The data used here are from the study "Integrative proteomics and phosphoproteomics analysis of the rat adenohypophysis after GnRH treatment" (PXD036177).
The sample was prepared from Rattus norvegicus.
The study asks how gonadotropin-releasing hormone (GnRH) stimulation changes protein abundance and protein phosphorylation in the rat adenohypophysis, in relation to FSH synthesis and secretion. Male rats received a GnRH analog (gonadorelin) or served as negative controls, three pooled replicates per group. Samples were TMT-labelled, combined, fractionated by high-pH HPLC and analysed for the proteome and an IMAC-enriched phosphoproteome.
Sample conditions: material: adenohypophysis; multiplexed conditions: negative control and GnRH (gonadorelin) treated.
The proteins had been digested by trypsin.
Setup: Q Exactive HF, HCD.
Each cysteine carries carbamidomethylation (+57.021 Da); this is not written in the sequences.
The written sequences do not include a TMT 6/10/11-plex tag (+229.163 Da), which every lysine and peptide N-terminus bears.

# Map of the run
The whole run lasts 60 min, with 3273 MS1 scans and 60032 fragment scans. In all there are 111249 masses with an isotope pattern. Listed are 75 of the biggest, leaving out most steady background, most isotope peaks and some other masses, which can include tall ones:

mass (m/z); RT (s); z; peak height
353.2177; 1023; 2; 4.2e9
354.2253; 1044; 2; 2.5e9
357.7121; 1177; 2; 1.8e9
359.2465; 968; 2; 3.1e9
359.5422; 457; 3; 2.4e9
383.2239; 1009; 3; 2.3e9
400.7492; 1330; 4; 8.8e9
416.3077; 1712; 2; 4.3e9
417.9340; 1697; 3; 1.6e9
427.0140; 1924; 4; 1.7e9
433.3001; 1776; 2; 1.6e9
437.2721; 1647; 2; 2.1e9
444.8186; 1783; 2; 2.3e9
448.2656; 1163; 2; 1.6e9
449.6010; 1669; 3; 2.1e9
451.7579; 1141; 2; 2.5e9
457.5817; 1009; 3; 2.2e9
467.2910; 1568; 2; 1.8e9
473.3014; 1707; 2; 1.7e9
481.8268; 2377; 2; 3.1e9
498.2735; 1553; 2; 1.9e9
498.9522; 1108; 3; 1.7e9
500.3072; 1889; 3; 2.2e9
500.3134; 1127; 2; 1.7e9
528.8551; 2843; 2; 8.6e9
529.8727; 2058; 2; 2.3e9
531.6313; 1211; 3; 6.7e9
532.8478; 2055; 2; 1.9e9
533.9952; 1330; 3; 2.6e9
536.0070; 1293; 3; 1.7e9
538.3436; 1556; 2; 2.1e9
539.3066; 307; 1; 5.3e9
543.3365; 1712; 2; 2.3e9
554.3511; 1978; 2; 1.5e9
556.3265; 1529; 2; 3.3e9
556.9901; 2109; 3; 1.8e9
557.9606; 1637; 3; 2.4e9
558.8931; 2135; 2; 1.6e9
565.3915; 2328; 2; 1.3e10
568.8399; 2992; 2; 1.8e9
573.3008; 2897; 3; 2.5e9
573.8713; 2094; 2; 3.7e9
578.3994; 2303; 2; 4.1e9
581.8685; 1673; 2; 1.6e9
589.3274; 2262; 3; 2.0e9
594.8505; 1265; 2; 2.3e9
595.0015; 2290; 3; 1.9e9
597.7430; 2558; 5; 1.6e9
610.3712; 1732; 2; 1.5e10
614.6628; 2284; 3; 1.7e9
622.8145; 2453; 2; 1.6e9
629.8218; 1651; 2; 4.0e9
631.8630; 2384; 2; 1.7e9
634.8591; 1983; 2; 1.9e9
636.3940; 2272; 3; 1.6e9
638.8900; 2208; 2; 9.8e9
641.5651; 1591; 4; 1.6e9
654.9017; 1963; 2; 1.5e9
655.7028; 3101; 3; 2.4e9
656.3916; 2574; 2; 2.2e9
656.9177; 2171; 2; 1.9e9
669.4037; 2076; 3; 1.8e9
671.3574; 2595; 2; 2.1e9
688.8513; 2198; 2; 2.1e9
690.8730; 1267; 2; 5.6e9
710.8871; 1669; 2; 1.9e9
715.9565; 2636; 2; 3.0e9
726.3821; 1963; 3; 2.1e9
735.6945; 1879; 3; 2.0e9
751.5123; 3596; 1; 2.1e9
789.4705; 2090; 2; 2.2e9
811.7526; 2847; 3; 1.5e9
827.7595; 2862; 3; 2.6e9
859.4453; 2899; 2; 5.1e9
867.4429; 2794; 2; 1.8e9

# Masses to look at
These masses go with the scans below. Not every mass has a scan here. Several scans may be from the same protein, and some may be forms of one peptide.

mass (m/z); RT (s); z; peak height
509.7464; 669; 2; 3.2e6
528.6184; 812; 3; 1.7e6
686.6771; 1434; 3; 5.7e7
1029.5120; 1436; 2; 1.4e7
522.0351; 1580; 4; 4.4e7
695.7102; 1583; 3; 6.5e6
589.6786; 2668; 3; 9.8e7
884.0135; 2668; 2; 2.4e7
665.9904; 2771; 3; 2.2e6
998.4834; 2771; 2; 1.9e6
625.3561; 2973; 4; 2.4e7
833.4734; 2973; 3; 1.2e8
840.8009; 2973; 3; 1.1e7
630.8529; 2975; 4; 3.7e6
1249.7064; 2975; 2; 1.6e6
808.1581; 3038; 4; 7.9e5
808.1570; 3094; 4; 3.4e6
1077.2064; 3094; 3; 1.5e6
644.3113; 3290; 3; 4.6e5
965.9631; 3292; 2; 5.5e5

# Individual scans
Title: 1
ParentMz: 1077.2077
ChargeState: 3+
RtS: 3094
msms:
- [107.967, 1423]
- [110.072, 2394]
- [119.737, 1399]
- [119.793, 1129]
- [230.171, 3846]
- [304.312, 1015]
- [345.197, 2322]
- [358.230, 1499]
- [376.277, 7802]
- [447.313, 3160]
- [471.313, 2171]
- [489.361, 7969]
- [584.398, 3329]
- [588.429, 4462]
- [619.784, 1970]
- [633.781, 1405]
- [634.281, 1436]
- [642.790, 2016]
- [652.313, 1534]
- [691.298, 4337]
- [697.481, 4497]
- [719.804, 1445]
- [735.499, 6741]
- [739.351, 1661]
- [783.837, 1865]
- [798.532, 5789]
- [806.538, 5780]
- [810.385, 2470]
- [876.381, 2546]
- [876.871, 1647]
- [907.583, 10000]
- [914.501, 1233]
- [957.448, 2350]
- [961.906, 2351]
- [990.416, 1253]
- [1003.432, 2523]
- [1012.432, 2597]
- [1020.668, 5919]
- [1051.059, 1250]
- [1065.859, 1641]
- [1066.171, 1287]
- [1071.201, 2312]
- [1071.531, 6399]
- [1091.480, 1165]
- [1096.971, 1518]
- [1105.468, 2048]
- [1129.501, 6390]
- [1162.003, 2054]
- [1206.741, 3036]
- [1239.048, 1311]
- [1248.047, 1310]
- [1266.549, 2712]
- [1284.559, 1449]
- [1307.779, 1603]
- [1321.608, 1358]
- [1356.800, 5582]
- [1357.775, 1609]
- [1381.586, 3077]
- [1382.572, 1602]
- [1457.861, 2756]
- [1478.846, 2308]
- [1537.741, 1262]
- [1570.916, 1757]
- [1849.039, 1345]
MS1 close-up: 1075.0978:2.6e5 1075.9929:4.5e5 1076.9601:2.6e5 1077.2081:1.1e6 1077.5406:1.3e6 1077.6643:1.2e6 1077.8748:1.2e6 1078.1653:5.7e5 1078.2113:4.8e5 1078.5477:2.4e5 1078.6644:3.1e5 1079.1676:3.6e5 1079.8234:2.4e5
Best candidate: DGSYSAFGDHN[+0.9840]GQGQGNTWLTAFVLK (firm, 99%)
Annotation: 110.072 is immonium H | 230.171 is cleaved tag | 345.197 is b(1) | 376.277 is y(1) | 489.361 is y(2) | 588.429 is y(3) | 633.781 is b(10)++ | 634.281 is b(10)++ M+1 | 652.313 is b(4) | 691.298 is b(11)++ | 719.804 is b(12)++ | 735.499 is y(4) | 739.351 is b(5) | 783.837 is b(13)++ | 806.538 is y(5) | 810.385 is b(6) | 876.381 is b(15)++ | 907.583 is y(6) | 957.448 is b(7) | 961.906 is b(17)++ | 1003.432 is b(18)-H2O++ | 1012.432 is b(18)++ | 1020.668 is y(7) | 1051.059 is y(17)++ | 1071.201 is prec-H2O+++ | 1071.531 is prec-NH3+++ | 1096.971 is b(19)-NH3++ | 1105.468 is b(19)++ | 1129.501 is b(9) | 1162.003 is b(20)++ | 1206.741 is y(8) | 1239.048 is b(22)-H2O++ | 1248.047 is b(22)++ | 1266.549 is b(10) | 1307.779 is y(9) | 1321.608 is b(23)++ | 1381.586 is b(11) | 1478.846 is y(11) | 1849.039 is y(15)

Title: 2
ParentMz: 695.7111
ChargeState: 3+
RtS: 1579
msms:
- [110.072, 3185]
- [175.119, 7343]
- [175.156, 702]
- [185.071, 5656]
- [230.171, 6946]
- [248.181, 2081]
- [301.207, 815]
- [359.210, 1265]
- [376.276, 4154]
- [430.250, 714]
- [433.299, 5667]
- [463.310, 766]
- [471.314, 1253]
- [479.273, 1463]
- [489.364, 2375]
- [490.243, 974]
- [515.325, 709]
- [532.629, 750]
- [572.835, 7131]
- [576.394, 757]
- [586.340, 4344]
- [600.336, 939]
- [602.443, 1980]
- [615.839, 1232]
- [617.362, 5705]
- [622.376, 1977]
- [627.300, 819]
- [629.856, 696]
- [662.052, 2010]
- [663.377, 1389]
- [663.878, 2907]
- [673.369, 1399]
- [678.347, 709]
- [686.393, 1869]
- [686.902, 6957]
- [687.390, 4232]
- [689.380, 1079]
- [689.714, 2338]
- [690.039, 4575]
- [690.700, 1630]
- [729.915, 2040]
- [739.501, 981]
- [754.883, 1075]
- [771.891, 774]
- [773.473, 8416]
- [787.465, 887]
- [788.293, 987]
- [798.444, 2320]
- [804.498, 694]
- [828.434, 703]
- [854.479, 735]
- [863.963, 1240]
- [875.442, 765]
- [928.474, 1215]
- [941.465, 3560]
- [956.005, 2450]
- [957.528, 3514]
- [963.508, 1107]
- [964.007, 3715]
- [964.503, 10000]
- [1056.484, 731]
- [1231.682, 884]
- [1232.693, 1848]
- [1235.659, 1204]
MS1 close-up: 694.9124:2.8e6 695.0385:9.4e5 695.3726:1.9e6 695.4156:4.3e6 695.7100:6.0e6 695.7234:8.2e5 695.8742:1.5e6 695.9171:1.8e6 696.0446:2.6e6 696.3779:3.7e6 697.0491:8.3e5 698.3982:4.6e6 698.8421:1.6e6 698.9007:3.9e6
Best candidate: EAIKEDNSIHWER (firm, 99%)
Annotation: 110.072 is immonium H | 175.119 is y(1) | 230.171 is cleaved tag | 359.210 is b(1) | 430.250 is b(2) | 490.243 is y(3) | 515.325 is b(5)++ | 572.835 is b(6)++ | 627.300 is y(4) | 629.856 is b(7)++ | 673.369 is b(8)++ | 689.714 is prec-H2O+++ | 690.039 is prec-NH3+++ | 729.915 is b(9)++ | 771.891 is y(10)++ | 798.444 is b(10)++ | 828.434 is y(11)++ | 863.963 is y(12)++ | 941.465 is y(7) | 956.005 is b(12)++ | 1056.484 is y(8)

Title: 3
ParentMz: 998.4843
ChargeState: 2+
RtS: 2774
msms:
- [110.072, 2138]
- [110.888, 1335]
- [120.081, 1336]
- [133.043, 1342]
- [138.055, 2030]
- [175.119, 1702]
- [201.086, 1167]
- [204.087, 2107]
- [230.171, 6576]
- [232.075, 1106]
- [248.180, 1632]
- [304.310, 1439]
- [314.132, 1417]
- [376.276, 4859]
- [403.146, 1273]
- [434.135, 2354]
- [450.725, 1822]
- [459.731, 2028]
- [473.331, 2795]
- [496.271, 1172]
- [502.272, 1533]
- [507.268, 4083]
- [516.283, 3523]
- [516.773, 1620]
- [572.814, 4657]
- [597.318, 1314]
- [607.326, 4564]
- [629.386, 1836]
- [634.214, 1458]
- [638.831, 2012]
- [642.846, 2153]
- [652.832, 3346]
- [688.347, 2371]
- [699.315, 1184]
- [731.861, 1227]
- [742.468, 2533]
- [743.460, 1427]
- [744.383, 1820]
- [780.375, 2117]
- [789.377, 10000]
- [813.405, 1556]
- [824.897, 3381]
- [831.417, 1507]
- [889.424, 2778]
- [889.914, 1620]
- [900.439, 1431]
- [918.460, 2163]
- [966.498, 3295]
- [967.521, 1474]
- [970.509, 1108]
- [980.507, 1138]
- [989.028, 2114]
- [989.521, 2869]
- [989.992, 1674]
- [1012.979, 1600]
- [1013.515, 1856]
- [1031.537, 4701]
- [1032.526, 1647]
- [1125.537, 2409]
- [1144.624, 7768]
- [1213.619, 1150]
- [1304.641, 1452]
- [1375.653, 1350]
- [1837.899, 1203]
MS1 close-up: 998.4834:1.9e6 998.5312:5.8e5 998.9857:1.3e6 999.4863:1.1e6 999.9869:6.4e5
Best candidate: EHTFSSLLCASDAELS (firm, 99%)
Annotation: 110.072 is immonium H | 120.081 is immonium F | 133.043 is immonium C(cam) | 201.086 is internal AE | 230.171 is cleaved tag | 232.075 is internal CA | 403.146 is internal SDAE | 434.135 is internal CASD | 496.271 is b(2) | 572.814 is b(8)++ | 597.318 is b(3) | 652.832 is b(9)++ | 688.347 is b(10)++ | 731.861 is b(11)++ | 744.383 is b(4) | 780.375 is b(12)-H2O++ | 789.377 is b(12)++ | 813.405 is b(5)-H2O | 824.897 is b(13)++ | 831.417 is b(5) | 889.424 is b(14)++ | 900.439 is b(6)-H2O | 918.460 is b(6) | 1013.515 is b(7)-H2O | 1031.537 is b(7) | 1144.624 is b(8) | 1304.641 is b(9)

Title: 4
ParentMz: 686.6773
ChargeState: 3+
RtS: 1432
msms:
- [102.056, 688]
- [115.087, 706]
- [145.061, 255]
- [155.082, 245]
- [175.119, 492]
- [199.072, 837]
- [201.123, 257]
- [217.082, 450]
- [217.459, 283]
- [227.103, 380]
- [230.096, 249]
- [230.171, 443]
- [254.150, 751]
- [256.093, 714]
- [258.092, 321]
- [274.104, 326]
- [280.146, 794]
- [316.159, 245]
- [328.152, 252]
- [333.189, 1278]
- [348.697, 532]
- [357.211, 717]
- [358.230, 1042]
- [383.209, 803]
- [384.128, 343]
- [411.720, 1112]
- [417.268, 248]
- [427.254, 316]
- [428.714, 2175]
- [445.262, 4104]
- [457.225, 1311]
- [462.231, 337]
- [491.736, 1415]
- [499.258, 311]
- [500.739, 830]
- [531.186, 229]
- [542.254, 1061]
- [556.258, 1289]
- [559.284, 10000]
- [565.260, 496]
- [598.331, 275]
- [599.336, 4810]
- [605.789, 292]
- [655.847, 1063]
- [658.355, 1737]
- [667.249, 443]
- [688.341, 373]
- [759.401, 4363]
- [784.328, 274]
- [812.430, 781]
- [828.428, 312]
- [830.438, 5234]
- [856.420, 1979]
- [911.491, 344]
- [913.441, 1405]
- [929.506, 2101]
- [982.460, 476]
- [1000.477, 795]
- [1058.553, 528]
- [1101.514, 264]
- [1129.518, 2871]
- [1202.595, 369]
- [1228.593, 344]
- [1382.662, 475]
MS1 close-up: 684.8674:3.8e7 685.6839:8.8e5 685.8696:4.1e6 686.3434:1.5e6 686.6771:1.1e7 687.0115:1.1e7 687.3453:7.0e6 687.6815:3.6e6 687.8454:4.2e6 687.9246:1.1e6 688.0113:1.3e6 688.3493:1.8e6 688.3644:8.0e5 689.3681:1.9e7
Best candidate: QSPGPCGSEVATVPETGR (firm, 99%)
Annotation: 102.056 is immonium E | 145.061 is internal GS | 155.082 is internal PG | 175.119 is y(1) | 199.072 is internal SE-H2O | 201.123 is internal TV | 217.082 is internal SE | 227.103 is internal PE | 230.096 is internal PC-CO | 230.171 is cleaved tag | 256.093 is internal GSE-H2O | 258.092 is internal PC | 274.104 is internal GSE | 280.146 is y(5)++ | 316.159 is y(3)-NH3 | 328.152 is internal PET | 333.189 is y(3) | 358.230 is b(1) | 417.268 is a(2) | 427.254 is b(2)-H2O | 445.262 is b(2) | 462.231 is y(4) | 531.186 is internal PCGSE | 542.254 is y(5)-NH3 | 559.284 is y(5) | 599.336 is b(4) | 658.355 is y(6) | 759.401 is y(7) | 812.430 is y(8)-H2O | 828.428 is a(6) | 830.438 is y(8) | 856.420 is b(6) | 911.491 is y(9)-H2O | 913.441 is b(7) | 929.506 is y(9) | 982.460 is b(8)-H2O | 1000.477 is b(8) | 1058.553 is y(10) | 1129.518 is b(9) | 1202.595 is y(12) | 1228.593 is b(10) | 1382.662 is b(12)-H2O

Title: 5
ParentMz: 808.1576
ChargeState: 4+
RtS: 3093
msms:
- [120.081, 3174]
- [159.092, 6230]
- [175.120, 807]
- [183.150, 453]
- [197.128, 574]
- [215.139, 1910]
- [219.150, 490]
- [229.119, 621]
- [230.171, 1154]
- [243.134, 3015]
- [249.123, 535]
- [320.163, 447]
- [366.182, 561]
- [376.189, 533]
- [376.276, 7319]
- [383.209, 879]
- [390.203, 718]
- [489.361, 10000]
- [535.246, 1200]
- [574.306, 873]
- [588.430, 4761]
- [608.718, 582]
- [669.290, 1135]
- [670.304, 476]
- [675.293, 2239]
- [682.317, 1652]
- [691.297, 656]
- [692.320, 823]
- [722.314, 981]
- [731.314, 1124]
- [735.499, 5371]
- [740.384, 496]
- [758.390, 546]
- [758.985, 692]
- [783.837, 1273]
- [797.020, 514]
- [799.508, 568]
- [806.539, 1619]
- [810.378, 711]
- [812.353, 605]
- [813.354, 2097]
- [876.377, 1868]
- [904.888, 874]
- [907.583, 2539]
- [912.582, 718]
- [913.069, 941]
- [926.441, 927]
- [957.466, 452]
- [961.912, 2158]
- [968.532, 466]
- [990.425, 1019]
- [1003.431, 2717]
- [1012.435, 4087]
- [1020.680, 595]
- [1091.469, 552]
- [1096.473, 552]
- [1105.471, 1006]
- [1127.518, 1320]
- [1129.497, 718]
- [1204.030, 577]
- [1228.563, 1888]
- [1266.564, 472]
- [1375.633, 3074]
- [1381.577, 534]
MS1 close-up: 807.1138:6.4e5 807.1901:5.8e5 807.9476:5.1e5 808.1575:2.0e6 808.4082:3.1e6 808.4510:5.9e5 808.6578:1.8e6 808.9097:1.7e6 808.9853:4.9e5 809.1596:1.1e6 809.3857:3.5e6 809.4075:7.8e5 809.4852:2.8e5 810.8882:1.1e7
The same neutral mass as scan 1, at another charge and at about the same time. Shared peaks include scan 1's b(18)++, b(19)++, y(1), y(2), y(3), y(4), y(5) and y(6).
Best candidate: DGSYSAFGDHN[+0.9840]GQGQGNTWLTAFVLK (firm, 98%)
Annotation: 120.081 is immonium F | 159.092 is immonium W | 197.128 is internal LT-H2O | 215.139 is internal LT | 230.171 is cleaved tag | 320.163 is internal TAF | 376.276 is y(1) | 489.361 is y(2) | 588.430 is y(3) | 691.297 is b(11)++ | 735.499 is y(4) | 758.390 is y(19)+++ | 783.837 is b(13)++ | 806.539 is y(5) | 810.378 is b(6) | 812.353 is b(14)++ | 876.377 is b(15)++ | 904.888 is b(16)++ | 907.583 is y(6) | 961.912 is b(17)++ | 1003.431 is b(18)-H2O++ | 1012.435 is b(18)++ | 1096.473 is b(19)-H2O++ | 1105.471 is b(19)++ | 1129.497 is b(9) | 1204.030 is b(21)-NH3++ | 1266.564 is b(10) | 1381.577 is b(11)

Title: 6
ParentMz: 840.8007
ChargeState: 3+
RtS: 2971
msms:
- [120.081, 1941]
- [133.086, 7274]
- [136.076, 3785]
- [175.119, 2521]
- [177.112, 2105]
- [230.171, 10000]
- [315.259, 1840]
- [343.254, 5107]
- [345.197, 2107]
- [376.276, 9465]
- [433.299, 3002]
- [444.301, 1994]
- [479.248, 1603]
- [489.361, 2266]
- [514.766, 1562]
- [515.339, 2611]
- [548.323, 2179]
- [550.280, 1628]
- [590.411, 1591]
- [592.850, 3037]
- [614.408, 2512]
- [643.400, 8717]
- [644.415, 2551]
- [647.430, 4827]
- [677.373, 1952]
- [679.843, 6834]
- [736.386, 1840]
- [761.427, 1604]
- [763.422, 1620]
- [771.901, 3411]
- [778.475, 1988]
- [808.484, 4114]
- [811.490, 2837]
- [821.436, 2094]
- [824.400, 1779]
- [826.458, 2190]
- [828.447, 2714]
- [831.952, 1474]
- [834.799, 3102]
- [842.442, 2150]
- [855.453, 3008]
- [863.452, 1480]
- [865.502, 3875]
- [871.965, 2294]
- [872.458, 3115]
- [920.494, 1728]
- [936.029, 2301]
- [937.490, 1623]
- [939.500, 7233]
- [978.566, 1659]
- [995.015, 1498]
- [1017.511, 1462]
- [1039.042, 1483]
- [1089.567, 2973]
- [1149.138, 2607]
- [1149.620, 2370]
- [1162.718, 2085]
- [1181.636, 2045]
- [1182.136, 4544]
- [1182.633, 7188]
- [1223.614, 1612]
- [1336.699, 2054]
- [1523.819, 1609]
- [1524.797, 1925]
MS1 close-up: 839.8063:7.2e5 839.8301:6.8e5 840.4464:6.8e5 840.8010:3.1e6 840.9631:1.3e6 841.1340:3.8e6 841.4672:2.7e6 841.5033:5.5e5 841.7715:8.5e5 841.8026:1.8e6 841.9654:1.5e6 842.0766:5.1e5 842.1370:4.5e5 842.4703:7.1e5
Best candidate: LTAQPAPSPEDLALSMGTIK, carrying a sodium ion in place of a proton (+21.982 Da) at an undetermined site (good, 90%)
Annotation: 230.171 is cleaved tag | 315.259 is a(1) | 343.254 is b(1) | 376.276 is y(1) | 444.301 is b(2) | 489.361 is y(2) | 515.339 is b(3) | 590.411 is y(3) | 643.400 is b(4) | 647.430 is y(4) | 763.422 is y(12)++ | 778.475 is y(5) | 811.490 is b(6) | 834.799 is prec-H2O+++ | 855.453 is y(14)++ | 865.502 is y(6) | 939.500 is y(16)++ | 995.015 is y(17)-NH3++ | 1039.042 is y(18)++ | 1089.567 is y(19)++ | 1162.718 is y(9) | 1524.797 is b(13)-H2O

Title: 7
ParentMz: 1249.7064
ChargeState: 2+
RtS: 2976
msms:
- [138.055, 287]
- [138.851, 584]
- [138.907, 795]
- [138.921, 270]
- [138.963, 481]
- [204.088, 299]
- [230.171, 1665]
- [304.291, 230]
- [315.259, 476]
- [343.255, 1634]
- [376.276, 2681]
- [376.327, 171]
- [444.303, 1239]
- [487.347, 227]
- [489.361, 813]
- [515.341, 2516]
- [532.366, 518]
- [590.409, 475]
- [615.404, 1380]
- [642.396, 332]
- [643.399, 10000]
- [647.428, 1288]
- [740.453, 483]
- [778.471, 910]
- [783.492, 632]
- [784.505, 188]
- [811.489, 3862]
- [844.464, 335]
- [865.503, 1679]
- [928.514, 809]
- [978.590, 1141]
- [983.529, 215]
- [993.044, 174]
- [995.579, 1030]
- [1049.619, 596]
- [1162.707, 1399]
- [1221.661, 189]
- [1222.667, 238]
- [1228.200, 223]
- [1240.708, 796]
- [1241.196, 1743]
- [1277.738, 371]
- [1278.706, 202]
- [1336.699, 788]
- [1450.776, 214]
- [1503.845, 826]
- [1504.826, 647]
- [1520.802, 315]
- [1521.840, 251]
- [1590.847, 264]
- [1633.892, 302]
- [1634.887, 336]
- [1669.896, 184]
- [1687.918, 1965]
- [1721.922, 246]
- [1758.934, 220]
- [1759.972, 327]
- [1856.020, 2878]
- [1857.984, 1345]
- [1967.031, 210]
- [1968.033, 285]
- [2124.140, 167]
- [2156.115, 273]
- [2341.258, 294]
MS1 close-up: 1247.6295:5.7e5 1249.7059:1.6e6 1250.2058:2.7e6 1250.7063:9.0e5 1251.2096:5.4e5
Relative to scan 6, this peptide measures about 21.98 Da lighter. Shared peaks include scan 6's b(6), y(1), y(2), y(3), y(4), y(5), y(6) and y(9). Shifted by that mass, divided by the ion's charge: scan 6's y(14)++ to 844.464, y(16)++ to 928.514.
Best candidate: LTAQPAPSPEDLALSMGTIK (firm, 99%)
Annotation: 230.171 is cleaved tag | 315.259 is a(1) | 343.255 is b(1) | 376.276 is y(1) | 444.303 is b(2) | 487.347 is a(3) | 489.361 is y(2) | 515.341 is b(3) | 590.409 is y(3) | 615.404 is a(4) | 643.399 is b(4) | 647.428 is y(4) | 740.453 is b(5) | 778.471 is y(5) | 783.492 is a(6) | 811.489 is b(6) | 844.464 is y(14)++ | 865.503 is y(6) | 928.514 is y(16)++ | 978.590 is y(7) | 983.529 is y(17)-H2O++ | 995.579 is b(8) | 1049.619 is y(8) | 1162.707 is y(9) | 1221.661 is b(10) | 1222.667 is b(10) M+1 | 1240.708 is prec-H2O++ | 1241.196 is prec-NH3++ | 1277.738 is y(10) | 1336.699 is b(11) | 1503.845 is y(12) | 1520.802 is b(13) | 1590.847 is y(13) | 1633.892 is b(14) | 1634.887 is b(14) M+1 | 1669.896 is y(14)-H2O | 1687.918 is y(14) | 1758.934 is y(15) | 1856.020 is y(16) | 1967.031 is y(17)-NH3 | 1968.033 is y(17)-NH3 M+1

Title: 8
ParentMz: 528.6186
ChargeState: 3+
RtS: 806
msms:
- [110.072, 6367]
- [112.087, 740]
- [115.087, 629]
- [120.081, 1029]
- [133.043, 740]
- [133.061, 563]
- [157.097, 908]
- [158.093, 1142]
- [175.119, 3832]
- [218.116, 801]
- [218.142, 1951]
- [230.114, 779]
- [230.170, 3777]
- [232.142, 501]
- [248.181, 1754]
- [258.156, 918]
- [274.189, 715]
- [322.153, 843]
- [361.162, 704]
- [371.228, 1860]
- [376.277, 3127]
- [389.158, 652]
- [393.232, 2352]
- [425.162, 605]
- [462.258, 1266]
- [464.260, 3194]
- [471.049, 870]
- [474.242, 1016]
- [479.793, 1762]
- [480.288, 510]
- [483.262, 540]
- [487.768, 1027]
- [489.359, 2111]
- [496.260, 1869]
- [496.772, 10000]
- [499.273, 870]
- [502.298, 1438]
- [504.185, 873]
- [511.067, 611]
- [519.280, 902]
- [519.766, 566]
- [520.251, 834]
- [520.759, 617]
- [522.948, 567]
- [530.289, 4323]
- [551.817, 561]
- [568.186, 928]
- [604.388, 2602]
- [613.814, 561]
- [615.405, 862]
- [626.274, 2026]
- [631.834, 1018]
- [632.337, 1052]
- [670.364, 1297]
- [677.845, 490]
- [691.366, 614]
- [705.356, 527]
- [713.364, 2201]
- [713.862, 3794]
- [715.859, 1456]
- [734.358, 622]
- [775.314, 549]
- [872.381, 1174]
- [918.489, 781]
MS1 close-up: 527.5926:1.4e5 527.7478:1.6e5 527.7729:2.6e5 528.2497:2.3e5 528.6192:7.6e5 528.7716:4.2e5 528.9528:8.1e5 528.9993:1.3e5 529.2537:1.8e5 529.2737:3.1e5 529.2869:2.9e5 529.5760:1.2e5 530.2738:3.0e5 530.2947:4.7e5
Best candidate: QQKDSGCFR (fair, 70%)
Annotation: 112.087 is immonium R-NH3 | 120.081 is immonium F | 133.043 is immonium C(cam) | 158.093 is y(1)-NH3 | 175.119 is y(1) | 230.170 is cleaved tag | 479.793 is b(4)++ | 522.948 is prec-NH3+++ | 551.817 is b(6)++ | 613.814 is y(8)++ | 626.274 is y(5) | 631.834 is b(7)++ | 632.337 is b(7)++ M+1

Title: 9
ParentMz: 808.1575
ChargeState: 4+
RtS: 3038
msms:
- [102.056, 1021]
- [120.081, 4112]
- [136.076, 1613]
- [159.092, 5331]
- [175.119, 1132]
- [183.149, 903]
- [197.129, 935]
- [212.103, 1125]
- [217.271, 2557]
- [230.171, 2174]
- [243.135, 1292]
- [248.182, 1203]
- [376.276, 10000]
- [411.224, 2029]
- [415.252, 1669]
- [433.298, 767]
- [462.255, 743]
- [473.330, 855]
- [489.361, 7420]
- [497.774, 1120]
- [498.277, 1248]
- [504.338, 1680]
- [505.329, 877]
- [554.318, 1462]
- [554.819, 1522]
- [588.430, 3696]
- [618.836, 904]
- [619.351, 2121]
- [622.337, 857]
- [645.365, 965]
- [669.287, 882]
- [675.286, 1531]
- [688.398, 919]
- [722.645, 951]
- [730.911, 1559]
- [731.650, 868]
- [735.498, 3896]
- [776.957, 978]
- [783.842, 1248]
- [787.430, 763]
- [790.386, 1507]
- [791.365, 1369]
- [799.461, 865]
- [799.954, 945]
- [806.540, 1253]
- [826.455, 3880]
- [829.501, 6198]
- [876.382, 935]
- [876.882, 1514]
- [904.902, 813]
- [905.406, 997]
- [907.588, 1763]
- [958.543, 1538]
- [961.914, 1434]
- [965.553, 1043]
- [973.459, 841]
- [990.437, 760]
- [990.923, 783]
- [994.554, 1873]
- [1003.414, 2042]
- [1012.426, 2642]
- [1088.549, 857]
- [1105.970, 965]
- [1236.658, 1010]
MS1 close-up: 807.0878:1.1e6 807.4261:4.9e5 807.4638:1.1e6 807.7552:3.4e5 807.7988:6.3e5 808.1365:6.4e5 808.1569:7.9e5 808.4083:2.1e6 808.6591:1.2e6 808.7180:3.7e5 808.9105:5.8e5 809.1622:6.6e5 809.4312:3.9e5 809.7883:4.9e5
The same neutral mass as scan 1, at another charge. The peaks in common include that scan's b(17)++, b(18)++, y(1), y(2), y(3), y(4), y(5) and y(6).
Best candidate: DGSYSAFGDHN[+0.9840]GQGQGNTWLTAFVLK (fair, 75%)
Annotation: 120.081 is immonium F | 136.076 is immonium Y | 159.092 is immonium W | 230.171 is cleaved tag | 376.276 is y(1) | 489.361 is y(2) | 588.430 is y(3) | 735.498 is y(4) | 783.842 is b(13)++ | 806.540 is y(5) | 876.382 is b(15)++ | 876.882 is b(15)++ M+1 | 904.902 is b(16)++ | 905.406 is b(16)++ M+1 | 907.588 is y(6) | 961.914 is b(17)++ | 1012.426 is b(18)++

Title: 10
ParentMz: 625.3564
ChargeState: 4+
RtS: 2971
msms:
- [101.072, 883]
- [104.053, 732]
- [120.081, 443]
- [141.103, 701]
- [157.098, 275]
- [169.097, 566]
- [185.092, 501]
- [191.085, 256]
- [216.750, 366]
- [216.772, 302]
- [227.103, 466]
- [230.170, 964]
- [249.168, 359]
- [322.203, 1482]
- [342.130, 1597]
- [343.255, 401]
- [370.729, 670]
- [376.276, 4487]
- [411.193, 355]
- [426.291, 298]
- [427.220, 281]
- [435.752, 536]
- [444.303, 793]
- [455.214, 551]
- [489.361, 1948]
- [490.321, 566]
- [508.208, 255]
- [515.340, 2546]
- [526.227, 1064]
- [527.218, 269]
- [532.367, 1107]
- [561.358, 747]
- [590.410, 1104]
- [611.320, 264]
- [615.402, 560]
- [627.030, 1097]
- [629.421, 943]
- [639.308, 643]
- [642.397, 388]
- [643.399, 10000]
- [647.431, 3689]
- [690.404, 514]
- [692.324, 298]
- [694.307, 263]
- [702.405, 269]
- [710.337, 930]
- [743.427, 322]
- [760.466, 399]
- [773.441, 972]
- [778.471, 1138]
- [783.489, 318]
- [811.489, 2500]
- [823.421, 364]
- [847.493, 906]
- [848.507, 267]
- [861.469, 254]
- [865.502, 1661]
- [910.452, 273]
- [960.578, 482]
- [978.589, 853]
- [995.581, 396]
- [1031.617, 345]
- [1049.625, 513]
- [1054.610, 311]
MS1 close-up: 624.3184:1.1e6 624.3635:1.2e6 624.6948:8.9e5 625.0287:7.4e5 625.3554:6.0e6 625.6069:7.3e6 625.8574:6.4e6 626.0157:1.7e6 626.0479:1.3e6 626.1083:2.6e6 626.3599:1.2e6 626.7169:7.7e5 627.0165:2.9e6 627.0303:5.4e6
Same neutral mass as scan 7, at another charge and at about the same time. Recurring here: that scan's y(1), y(2), y(3), y(4), y(5), y(6), y(7) and y(8).
Best candidate: LTAQPAPSPEDLALSMGTIK (firm, 99%)
Annotation: 101.072 is immonium Q | 104.053 is immonium M | 141.103 is internal PA-CO | 157.098 is internal PS-CO | 169.097 is internal PA | 185.092 is internal PS | 227.103 is internal PE | 230.170 is cleaved tag | 342.130 is internal PED | 343.255 is b(1) | 376.276 is y(1) | 426.291 is b(2)-H2O | 444.303 is b(2) | 455.214 is internal PEDL | 489.361 is y(2) | 515.340 is b(3) | 590.410 is y(3) | 615.402 is a(4) | 629.421 is y(4)-H2O | 643.399 is b(4) | 647.431 is y(4) | 760.466 is y(5)-H2O | 778.471 is y(5) | 783.489 is a(6) | 811.489 is b(6) | 847.493 is y(6)-H2O | 865.502 is y(6) | 960.578 is y(7)-H2O | 978.589 is y(7) | 995.581 is b(8) | 1031.617 is y(8)-H2O | 1049.625 is y(8)

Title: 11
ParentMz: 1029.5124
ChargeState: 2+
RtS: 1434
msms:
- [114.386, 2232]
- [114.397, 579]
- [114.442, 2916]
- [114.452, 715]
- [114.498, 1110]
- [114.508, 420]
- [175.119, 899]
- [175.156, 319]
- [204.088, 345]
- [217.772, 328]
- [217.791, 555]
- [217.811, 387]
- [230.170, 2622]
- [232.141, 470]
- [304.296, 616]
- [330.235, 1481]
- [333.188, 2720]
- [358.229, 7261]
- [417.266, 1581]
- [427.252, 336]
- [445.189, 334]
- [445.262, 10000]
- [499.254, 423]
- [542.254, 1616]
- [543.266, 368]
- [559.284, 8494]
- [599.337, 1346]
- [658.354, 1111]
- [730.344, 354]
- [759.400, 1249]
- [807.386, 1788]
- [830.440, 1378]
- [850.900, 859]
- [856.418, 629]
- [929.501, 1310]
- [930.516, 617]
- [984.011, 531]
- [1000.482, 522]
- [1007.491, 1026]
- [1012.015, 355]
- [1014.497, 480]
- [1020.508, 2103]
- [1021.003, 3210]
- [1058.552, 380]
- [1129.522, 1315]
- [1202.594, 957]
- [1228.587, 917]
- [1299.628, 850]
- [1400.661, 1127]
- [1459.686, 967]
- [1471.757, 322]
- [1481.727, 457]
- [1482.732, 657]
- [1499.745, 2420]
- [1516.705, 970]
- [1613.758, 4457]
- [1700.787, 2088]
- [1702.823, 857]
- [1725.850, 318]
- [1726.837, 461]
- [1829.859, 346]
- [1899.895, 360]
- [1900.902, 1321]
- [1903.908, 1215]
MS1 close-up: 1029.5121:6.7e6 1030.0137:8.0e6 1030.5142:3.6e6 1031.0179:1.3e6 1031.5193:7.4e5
The same neutral mass as scan 4, at another charge and at about the same time. Shared peaks include scan 4's y(3), y(5), y(6), y(7), y(8), y(9), y(10) and y(12).
Best candidate: QSPGPCGSEVATVPETGR (firm, 99%)
Annotation: 175.119 is y(1) | 230.170 is cleaved tag | 232.141 is y(2) | 330.235 is a(1) | 333.188 is y(3) | 358.229 is b(1) | 417.266 is a(2) | 427.252 is b(2)-H2O | 445.262 is b(2) | 542.254 is y(5)-NH3 | 559.284 is y(5) | 599.337 is b(4) | 658.354 is y(6) | 730.344 is y(14)++ | 759.400 is y(7) | 807.386 is y(16)++ | 830.440 is y(8) | 850.900 is y(17)++ | 856.418 is b(6) | 929.501 is y(9) | 1000.482 is b(8) | 1020.508 is prec-H2O++ | 1021.003 is prec-NH3++ | 1058.552 is y(10) | 1129.522 is b(9) | 1202.594 is y(12) | 1228.587 is b(10) | 1299.628 is b(11) | 1400.661 is b(12) | 1459.686 is y(14) | 1481.727 is b(13)-H2O | 1482.732 is b(13)-NH3 | 1499.745 is b(13) | 1516.705 is y(15) | 1613.758 is y(16) | 1700.787 is y(17) | 1725.850 is b(15)

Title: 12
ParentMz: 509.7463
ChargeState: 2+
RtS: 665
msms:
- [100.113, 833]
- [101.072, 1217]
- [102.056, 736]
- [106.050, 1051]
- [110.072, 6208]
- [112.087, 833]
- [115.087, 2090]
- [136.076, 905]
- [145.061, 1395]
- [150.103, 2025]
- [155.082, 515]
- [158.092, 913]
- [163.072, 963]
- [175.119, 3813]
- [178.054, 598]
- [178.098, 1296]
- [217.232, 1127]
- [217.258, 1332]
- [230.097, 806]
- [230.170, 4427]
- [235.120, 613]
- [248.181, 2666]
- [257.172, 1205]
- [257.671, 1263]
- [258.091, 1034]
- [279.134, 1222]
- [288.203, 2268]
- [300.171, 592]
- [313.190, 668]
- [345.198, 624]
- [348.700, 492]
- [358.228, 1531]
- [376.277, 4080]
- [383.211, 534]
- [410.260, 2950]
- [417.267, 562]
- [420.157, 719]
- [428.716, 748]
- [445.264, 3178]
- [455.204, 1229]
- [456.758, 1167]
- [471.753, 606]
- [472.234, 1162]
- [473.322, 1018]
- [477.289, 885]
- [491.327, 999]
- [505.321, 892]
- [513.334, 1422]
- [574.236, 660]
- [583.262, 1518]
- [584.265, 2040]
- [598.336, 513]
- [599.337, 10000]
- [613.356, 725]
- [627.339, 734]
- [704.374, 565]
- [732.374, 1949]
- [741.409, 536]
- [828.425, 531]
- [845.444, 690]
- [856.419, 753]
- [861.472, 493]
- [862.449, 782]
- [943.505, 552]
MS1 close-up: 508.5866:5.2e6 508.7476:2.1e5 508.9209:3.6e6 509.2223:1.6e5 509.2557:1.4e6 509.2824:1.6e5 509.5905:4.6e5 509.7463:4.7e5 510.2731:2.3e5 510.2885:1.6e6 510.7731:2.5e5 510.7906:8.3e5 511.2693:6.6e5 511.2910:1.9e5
Relative to scan 4, the neutral mass is about 1039.53 Da lighter. Recurring here: scan 4's b(1), b(2), b(4) and b(6).
Best candidate: QSPGPCGS (good, 95%)
Annotation: 101.072 is immonium Q | 106.050 is y(1) | 145.061 is y(2)-H2O | 163.072 is y(2) | 230.170 is cleaved tag | 358.228 is b(1) | 417.267 is a(2) | 420.157 is y(4) | 445.264 is b(2) | 574.236 is y(6) | 599.337 is b(4) | 828.425 is a(6) | 856.419 is b(6)

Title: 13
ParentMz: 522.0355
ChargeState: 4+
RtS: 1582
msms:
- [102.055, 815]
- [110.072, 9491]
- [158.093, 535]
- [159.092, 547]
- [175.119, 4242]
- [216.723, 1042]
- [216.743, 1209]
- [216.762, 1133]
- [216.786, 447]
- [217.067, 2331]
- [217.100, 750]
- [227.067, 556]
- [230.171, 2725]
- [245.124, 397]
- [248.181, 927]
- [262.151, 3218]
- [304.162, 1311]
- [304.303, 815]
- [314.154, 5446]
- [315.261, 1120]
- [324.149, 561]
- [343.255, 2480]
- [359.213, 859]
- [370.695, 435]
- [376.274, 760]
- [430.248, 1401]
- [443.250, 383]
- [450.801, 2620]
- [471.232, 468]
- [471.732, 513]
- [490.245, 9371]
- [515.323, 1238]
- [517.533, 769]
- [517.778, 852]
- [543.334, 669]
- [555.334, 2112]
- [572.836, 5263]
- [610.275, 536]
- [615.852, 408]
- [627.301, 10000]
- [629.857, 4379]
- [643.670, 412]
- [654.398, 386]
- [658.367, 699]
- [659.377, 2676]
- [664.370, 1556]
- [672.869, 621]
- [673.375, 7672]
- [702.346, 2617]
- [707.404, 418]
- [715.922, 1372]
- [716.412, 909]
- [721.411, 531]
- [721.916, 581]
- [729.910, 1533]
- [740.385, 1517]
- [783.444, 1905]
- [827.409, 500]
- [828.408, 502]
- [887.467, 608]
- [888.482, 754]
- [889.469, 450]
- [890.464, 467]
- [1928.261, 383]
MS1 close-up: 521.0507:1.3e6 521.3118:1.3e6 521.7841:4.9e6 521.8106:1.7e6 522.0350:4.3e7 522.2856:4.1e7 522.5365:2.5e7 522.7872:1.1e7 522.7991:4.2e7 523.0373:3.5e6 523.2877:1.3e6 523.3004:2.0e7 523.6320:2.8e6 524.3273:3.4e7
Same neutral mass as scan 2, in a different charge state and at about the same time. The peaks in common include that scan's b(5)++, b(6)++, b(7)++, b(8)++, b(9)++, y(1), y(3) and y(4).
Best candidate: EAIKEDNSIHWER (firm, 99%)
Annotation: 102.055 is immonium E | 110.072 is immonium H | 158.093 is y(1)-NH3 | 159.092 is immonium W | 175.119 is y(1) | 230.171 is cleaved tag | 304.162 is y(2) | 314.154 is y(4)++ | 359.213 is b(1) | 370.695 is y(5)++ | 430.248 is b(2) | 450.801 is b(4)++ | 471.232 is y(7)++ | 471.732 is y(7)++ M+1 | 490.245 is y(3) | 515.323 is b(5)++ | 517.533 is prec-H2O++++ | 517.778 is prec-NH3++++ | 543.334 is b(3) | 572.836 is b(6)++ | 610.275 is y(4)-NH3 | 627.301 is y(4) | 629.857 is b(7)++ | 664.370 is b(8)-H2O++ | 673.375 is b(8)++ | 721.411 is b(9)-NH3++ | 721.916 is b(9)-NH3++ M+1 | 729.910 is b(9)++ | 740.385 is y(5) | 827.409 is y(6) | 828.408 is y(6) M+1

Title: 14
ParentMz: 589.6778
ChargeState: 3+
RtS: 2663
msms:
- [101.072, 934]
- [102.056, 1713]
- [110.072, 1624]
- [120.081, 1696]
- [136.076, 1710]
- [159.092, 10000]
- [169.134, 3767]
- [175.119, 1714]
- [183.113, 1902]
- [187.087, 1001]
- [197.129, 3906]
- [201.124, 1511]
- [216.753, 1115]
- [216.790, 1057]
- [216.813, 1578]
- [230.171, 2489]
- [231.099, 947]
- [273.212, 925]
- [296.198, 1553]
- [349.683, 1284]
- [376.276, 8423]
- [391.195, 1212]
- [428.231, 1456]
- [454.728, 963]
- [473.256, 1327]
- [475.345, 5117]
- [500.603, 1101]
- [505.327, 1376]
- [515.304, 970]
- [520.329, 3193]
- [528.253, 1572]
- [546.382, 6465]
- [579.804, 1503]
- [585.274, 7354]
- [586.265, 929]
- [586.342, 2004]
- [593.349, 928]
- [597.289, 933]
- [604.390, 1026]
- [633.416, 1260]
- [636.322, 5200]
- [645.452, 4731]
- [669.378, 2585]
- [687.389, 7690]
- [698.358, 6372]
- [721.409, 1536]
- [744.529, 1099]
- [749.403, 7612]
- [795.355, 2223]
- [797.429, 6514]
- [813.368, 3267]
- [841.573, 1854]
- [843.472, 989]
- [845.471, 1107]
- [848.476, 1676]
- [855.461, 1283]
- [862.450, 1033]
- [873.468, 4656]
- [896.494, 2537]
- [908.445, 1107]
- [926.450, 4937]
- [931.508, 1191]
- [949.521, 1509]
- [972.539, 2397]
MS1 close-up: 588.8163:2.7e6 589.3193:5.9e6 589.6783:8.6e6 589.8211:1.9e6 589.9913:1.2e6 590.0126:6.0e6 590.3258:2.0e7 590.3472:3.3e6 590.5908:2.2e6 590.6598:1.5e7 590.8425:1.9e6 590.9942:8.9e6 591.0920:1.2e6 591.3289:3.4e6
Best candidate: GM[+15.9949]YESLPVVAVK (firm, 99%)
Annotation: 102.056 is immonium E | 136.076 is immonium Y | 230.171 is cleaved tag | 296.198 is internal PVV | 376.276 is y(1) | 475.345 is y(2) | 546.382 is y(3) | 597.289 is b(3) | 645.452 is y(4) | 795.355 is b(5)-H2O | 813.368 is b(5) | 841.573 is y(6) | 862.450 is b(6)-CH4SO | 908.445 is b(6)-H2O | 926.450 is b(6)
Probable co-eluting peptide: DLGATWVVLGHSER (3+, m/z 590.33): 175.119 is y(1) | 391.195 is y(3) | 515.304 is b(3) | 528.253 is y(4) | 585.274 is y(5) | 586.342 is b(4) | 687.389 is b(5) | 698.358 is y(6) | 797.429 is y(7) | 873.468 is b(6) | 896.494 is y(8) | 972.539 is b(7)

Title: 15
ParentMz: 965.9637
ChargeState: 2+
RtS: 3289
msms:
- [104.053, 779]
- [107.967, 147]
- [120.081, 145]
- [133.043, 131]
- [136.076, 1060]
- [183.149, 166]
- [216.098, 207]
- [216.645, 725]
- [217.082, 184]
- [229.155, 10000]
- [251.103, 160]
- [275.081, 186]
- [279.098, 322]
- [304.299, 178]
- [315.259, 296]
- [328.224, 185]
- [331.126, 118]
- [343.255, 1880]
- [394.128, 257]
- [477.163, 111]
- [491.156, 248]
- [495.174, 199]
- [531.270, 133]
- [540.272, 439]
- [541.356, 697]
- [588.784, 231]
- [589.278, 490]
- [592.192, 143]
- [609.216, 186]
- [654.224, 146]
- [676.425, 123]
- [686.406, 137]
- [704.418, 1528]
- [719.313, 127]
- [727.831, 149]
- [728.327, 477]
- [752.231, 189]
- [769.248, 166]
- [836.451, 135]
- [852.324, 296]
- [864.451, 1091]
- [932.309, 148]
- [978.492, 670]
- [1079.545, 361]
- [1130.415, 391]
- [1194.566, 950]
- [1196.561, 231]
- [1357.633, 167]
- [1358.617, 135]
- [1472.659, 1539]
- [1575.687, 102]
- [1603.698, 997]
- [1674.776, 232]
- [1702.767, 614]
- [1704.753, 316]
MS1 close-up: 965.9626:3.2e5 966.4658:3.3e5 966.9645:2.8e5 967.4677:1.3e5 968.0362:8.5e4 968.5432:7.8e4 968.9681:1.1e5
Best candidate: LPTYCNTDYDMVPL (firm, 99%)
Annotation: 104.053 is immonium M | 133.043 is immonium C(cam) | 136.076 is immonium Y | 216.098 is internal NT | 217.082 is internal TD | 229.155 is y(2) | 251.103 is internal DY-CO | 275.081 is internal CN | 279.098 is internal DY | 315.259 is a(1) | 328.224 is y(3) | 331.126 is internal NTD | 343.255 is b(1) | 394.128 is internal DYD | 491.156 is internal CNTD | 495.174 is internal TDYD | 541.356 is b(3) | 676.425 is a(4) | 686.406 is b(4)-H2O | 704.418 is b(4) | 836.451 is a(5) | 864.451 is b(5) | 978.492 is b(6) | 1079.545 is b(7) | 1194.566 is b(8) | 1357.633 is b(9) | 1472.659 is b(10) | 1603.698 is b(11) | 1674.776 is a(12) | 1702.767 is b(12)

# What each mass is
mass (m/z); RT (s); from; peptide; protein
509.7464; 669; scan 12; QSPGPCGS; A1i3
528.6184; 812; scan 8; QQKDSGCFR (uncertain); A1i3 (or a close relative), if the peptide is right
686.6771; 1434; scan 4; QSPGPCGSEVATVPETGR; A1i3
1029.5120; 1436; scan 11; QSPGPCGSEVATVPETGR; A1i3
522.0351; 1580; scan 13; EAIKEDNSIHWER; A1i3 (or a close relative)
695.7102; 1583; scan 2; EAIKEDNSIHWER; A1i3 (or a close relative)
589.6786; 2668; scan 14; GM[+15.9949]YESLPVVAVK; A1i3
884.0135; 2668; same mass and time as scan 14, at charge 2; GM[+15.9949]YESLPVVAVK; A1i3
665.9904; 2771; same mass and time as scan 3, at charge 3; EHTFSSLLCASDAELS; A1i3 (or a close relative)
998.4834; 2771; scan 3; EHTFSSLLCASDAELS; A1i3 (or a close relative)
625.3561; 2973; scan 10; LTAQPAPSPEDLALSMGTIK; A1i3 (or a close relative)
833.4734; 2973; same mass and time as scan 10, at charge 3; LTAQPAPSPEDLALSMGTIK; A1i3 (or a close relative)
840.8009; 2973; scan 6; LTAQPAPSPEDLALSMGTIK + a sodium ion in place of a proton (+21.982 Da) (site open); A1i3 (or a close relative)
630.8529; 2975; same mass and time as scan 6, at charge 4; LTAQPAPSPEDLALSMGTIK and a sodium ion in place of a proton (+21.982 Da), position not fixed by the fragments; A1i3 (or a close relative)
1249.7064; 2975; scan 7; LTAQPAPSPEDLALSMGTIK; A1i3 (or a close relative)
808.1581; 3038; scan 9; DGSYSAFGDHN[+0.9840]GQGQGNTWLTAFVLK (uncertain); A1i3 (or a close relative), if the peptide is right
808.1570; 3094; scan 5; DGSYSAFGDHN[+0.9840]GQGQGNTWLTAFVLK; A1i3 (or a close relative)
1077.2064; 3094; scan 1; DGSYSAFGDHN[+0.9840]GQGQGNTWLTAFVLK; A1i3 (or a close relative)
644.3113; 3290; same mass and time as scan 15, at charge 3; LPTYCNTDYDMVPL; A1i3
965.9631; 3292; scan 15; LPTYCNTDYDMVPL; A1i3

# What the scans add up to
- Scans 1, 2, 3, 4, 5, 6, 7, 10, 11, 12, 13, 14 and 15: 8 peptides of Alpha-1-inhibitor 3 (A1i3, P14046). These scans cover residues 674-687, 701-712, 881-898, 916-931, 1025-1050, 1176-1188 and 1220-1239 of its 1477 residues. 4 of the peptides could also come from a close relative. Scans 8 and 9 may belong here too.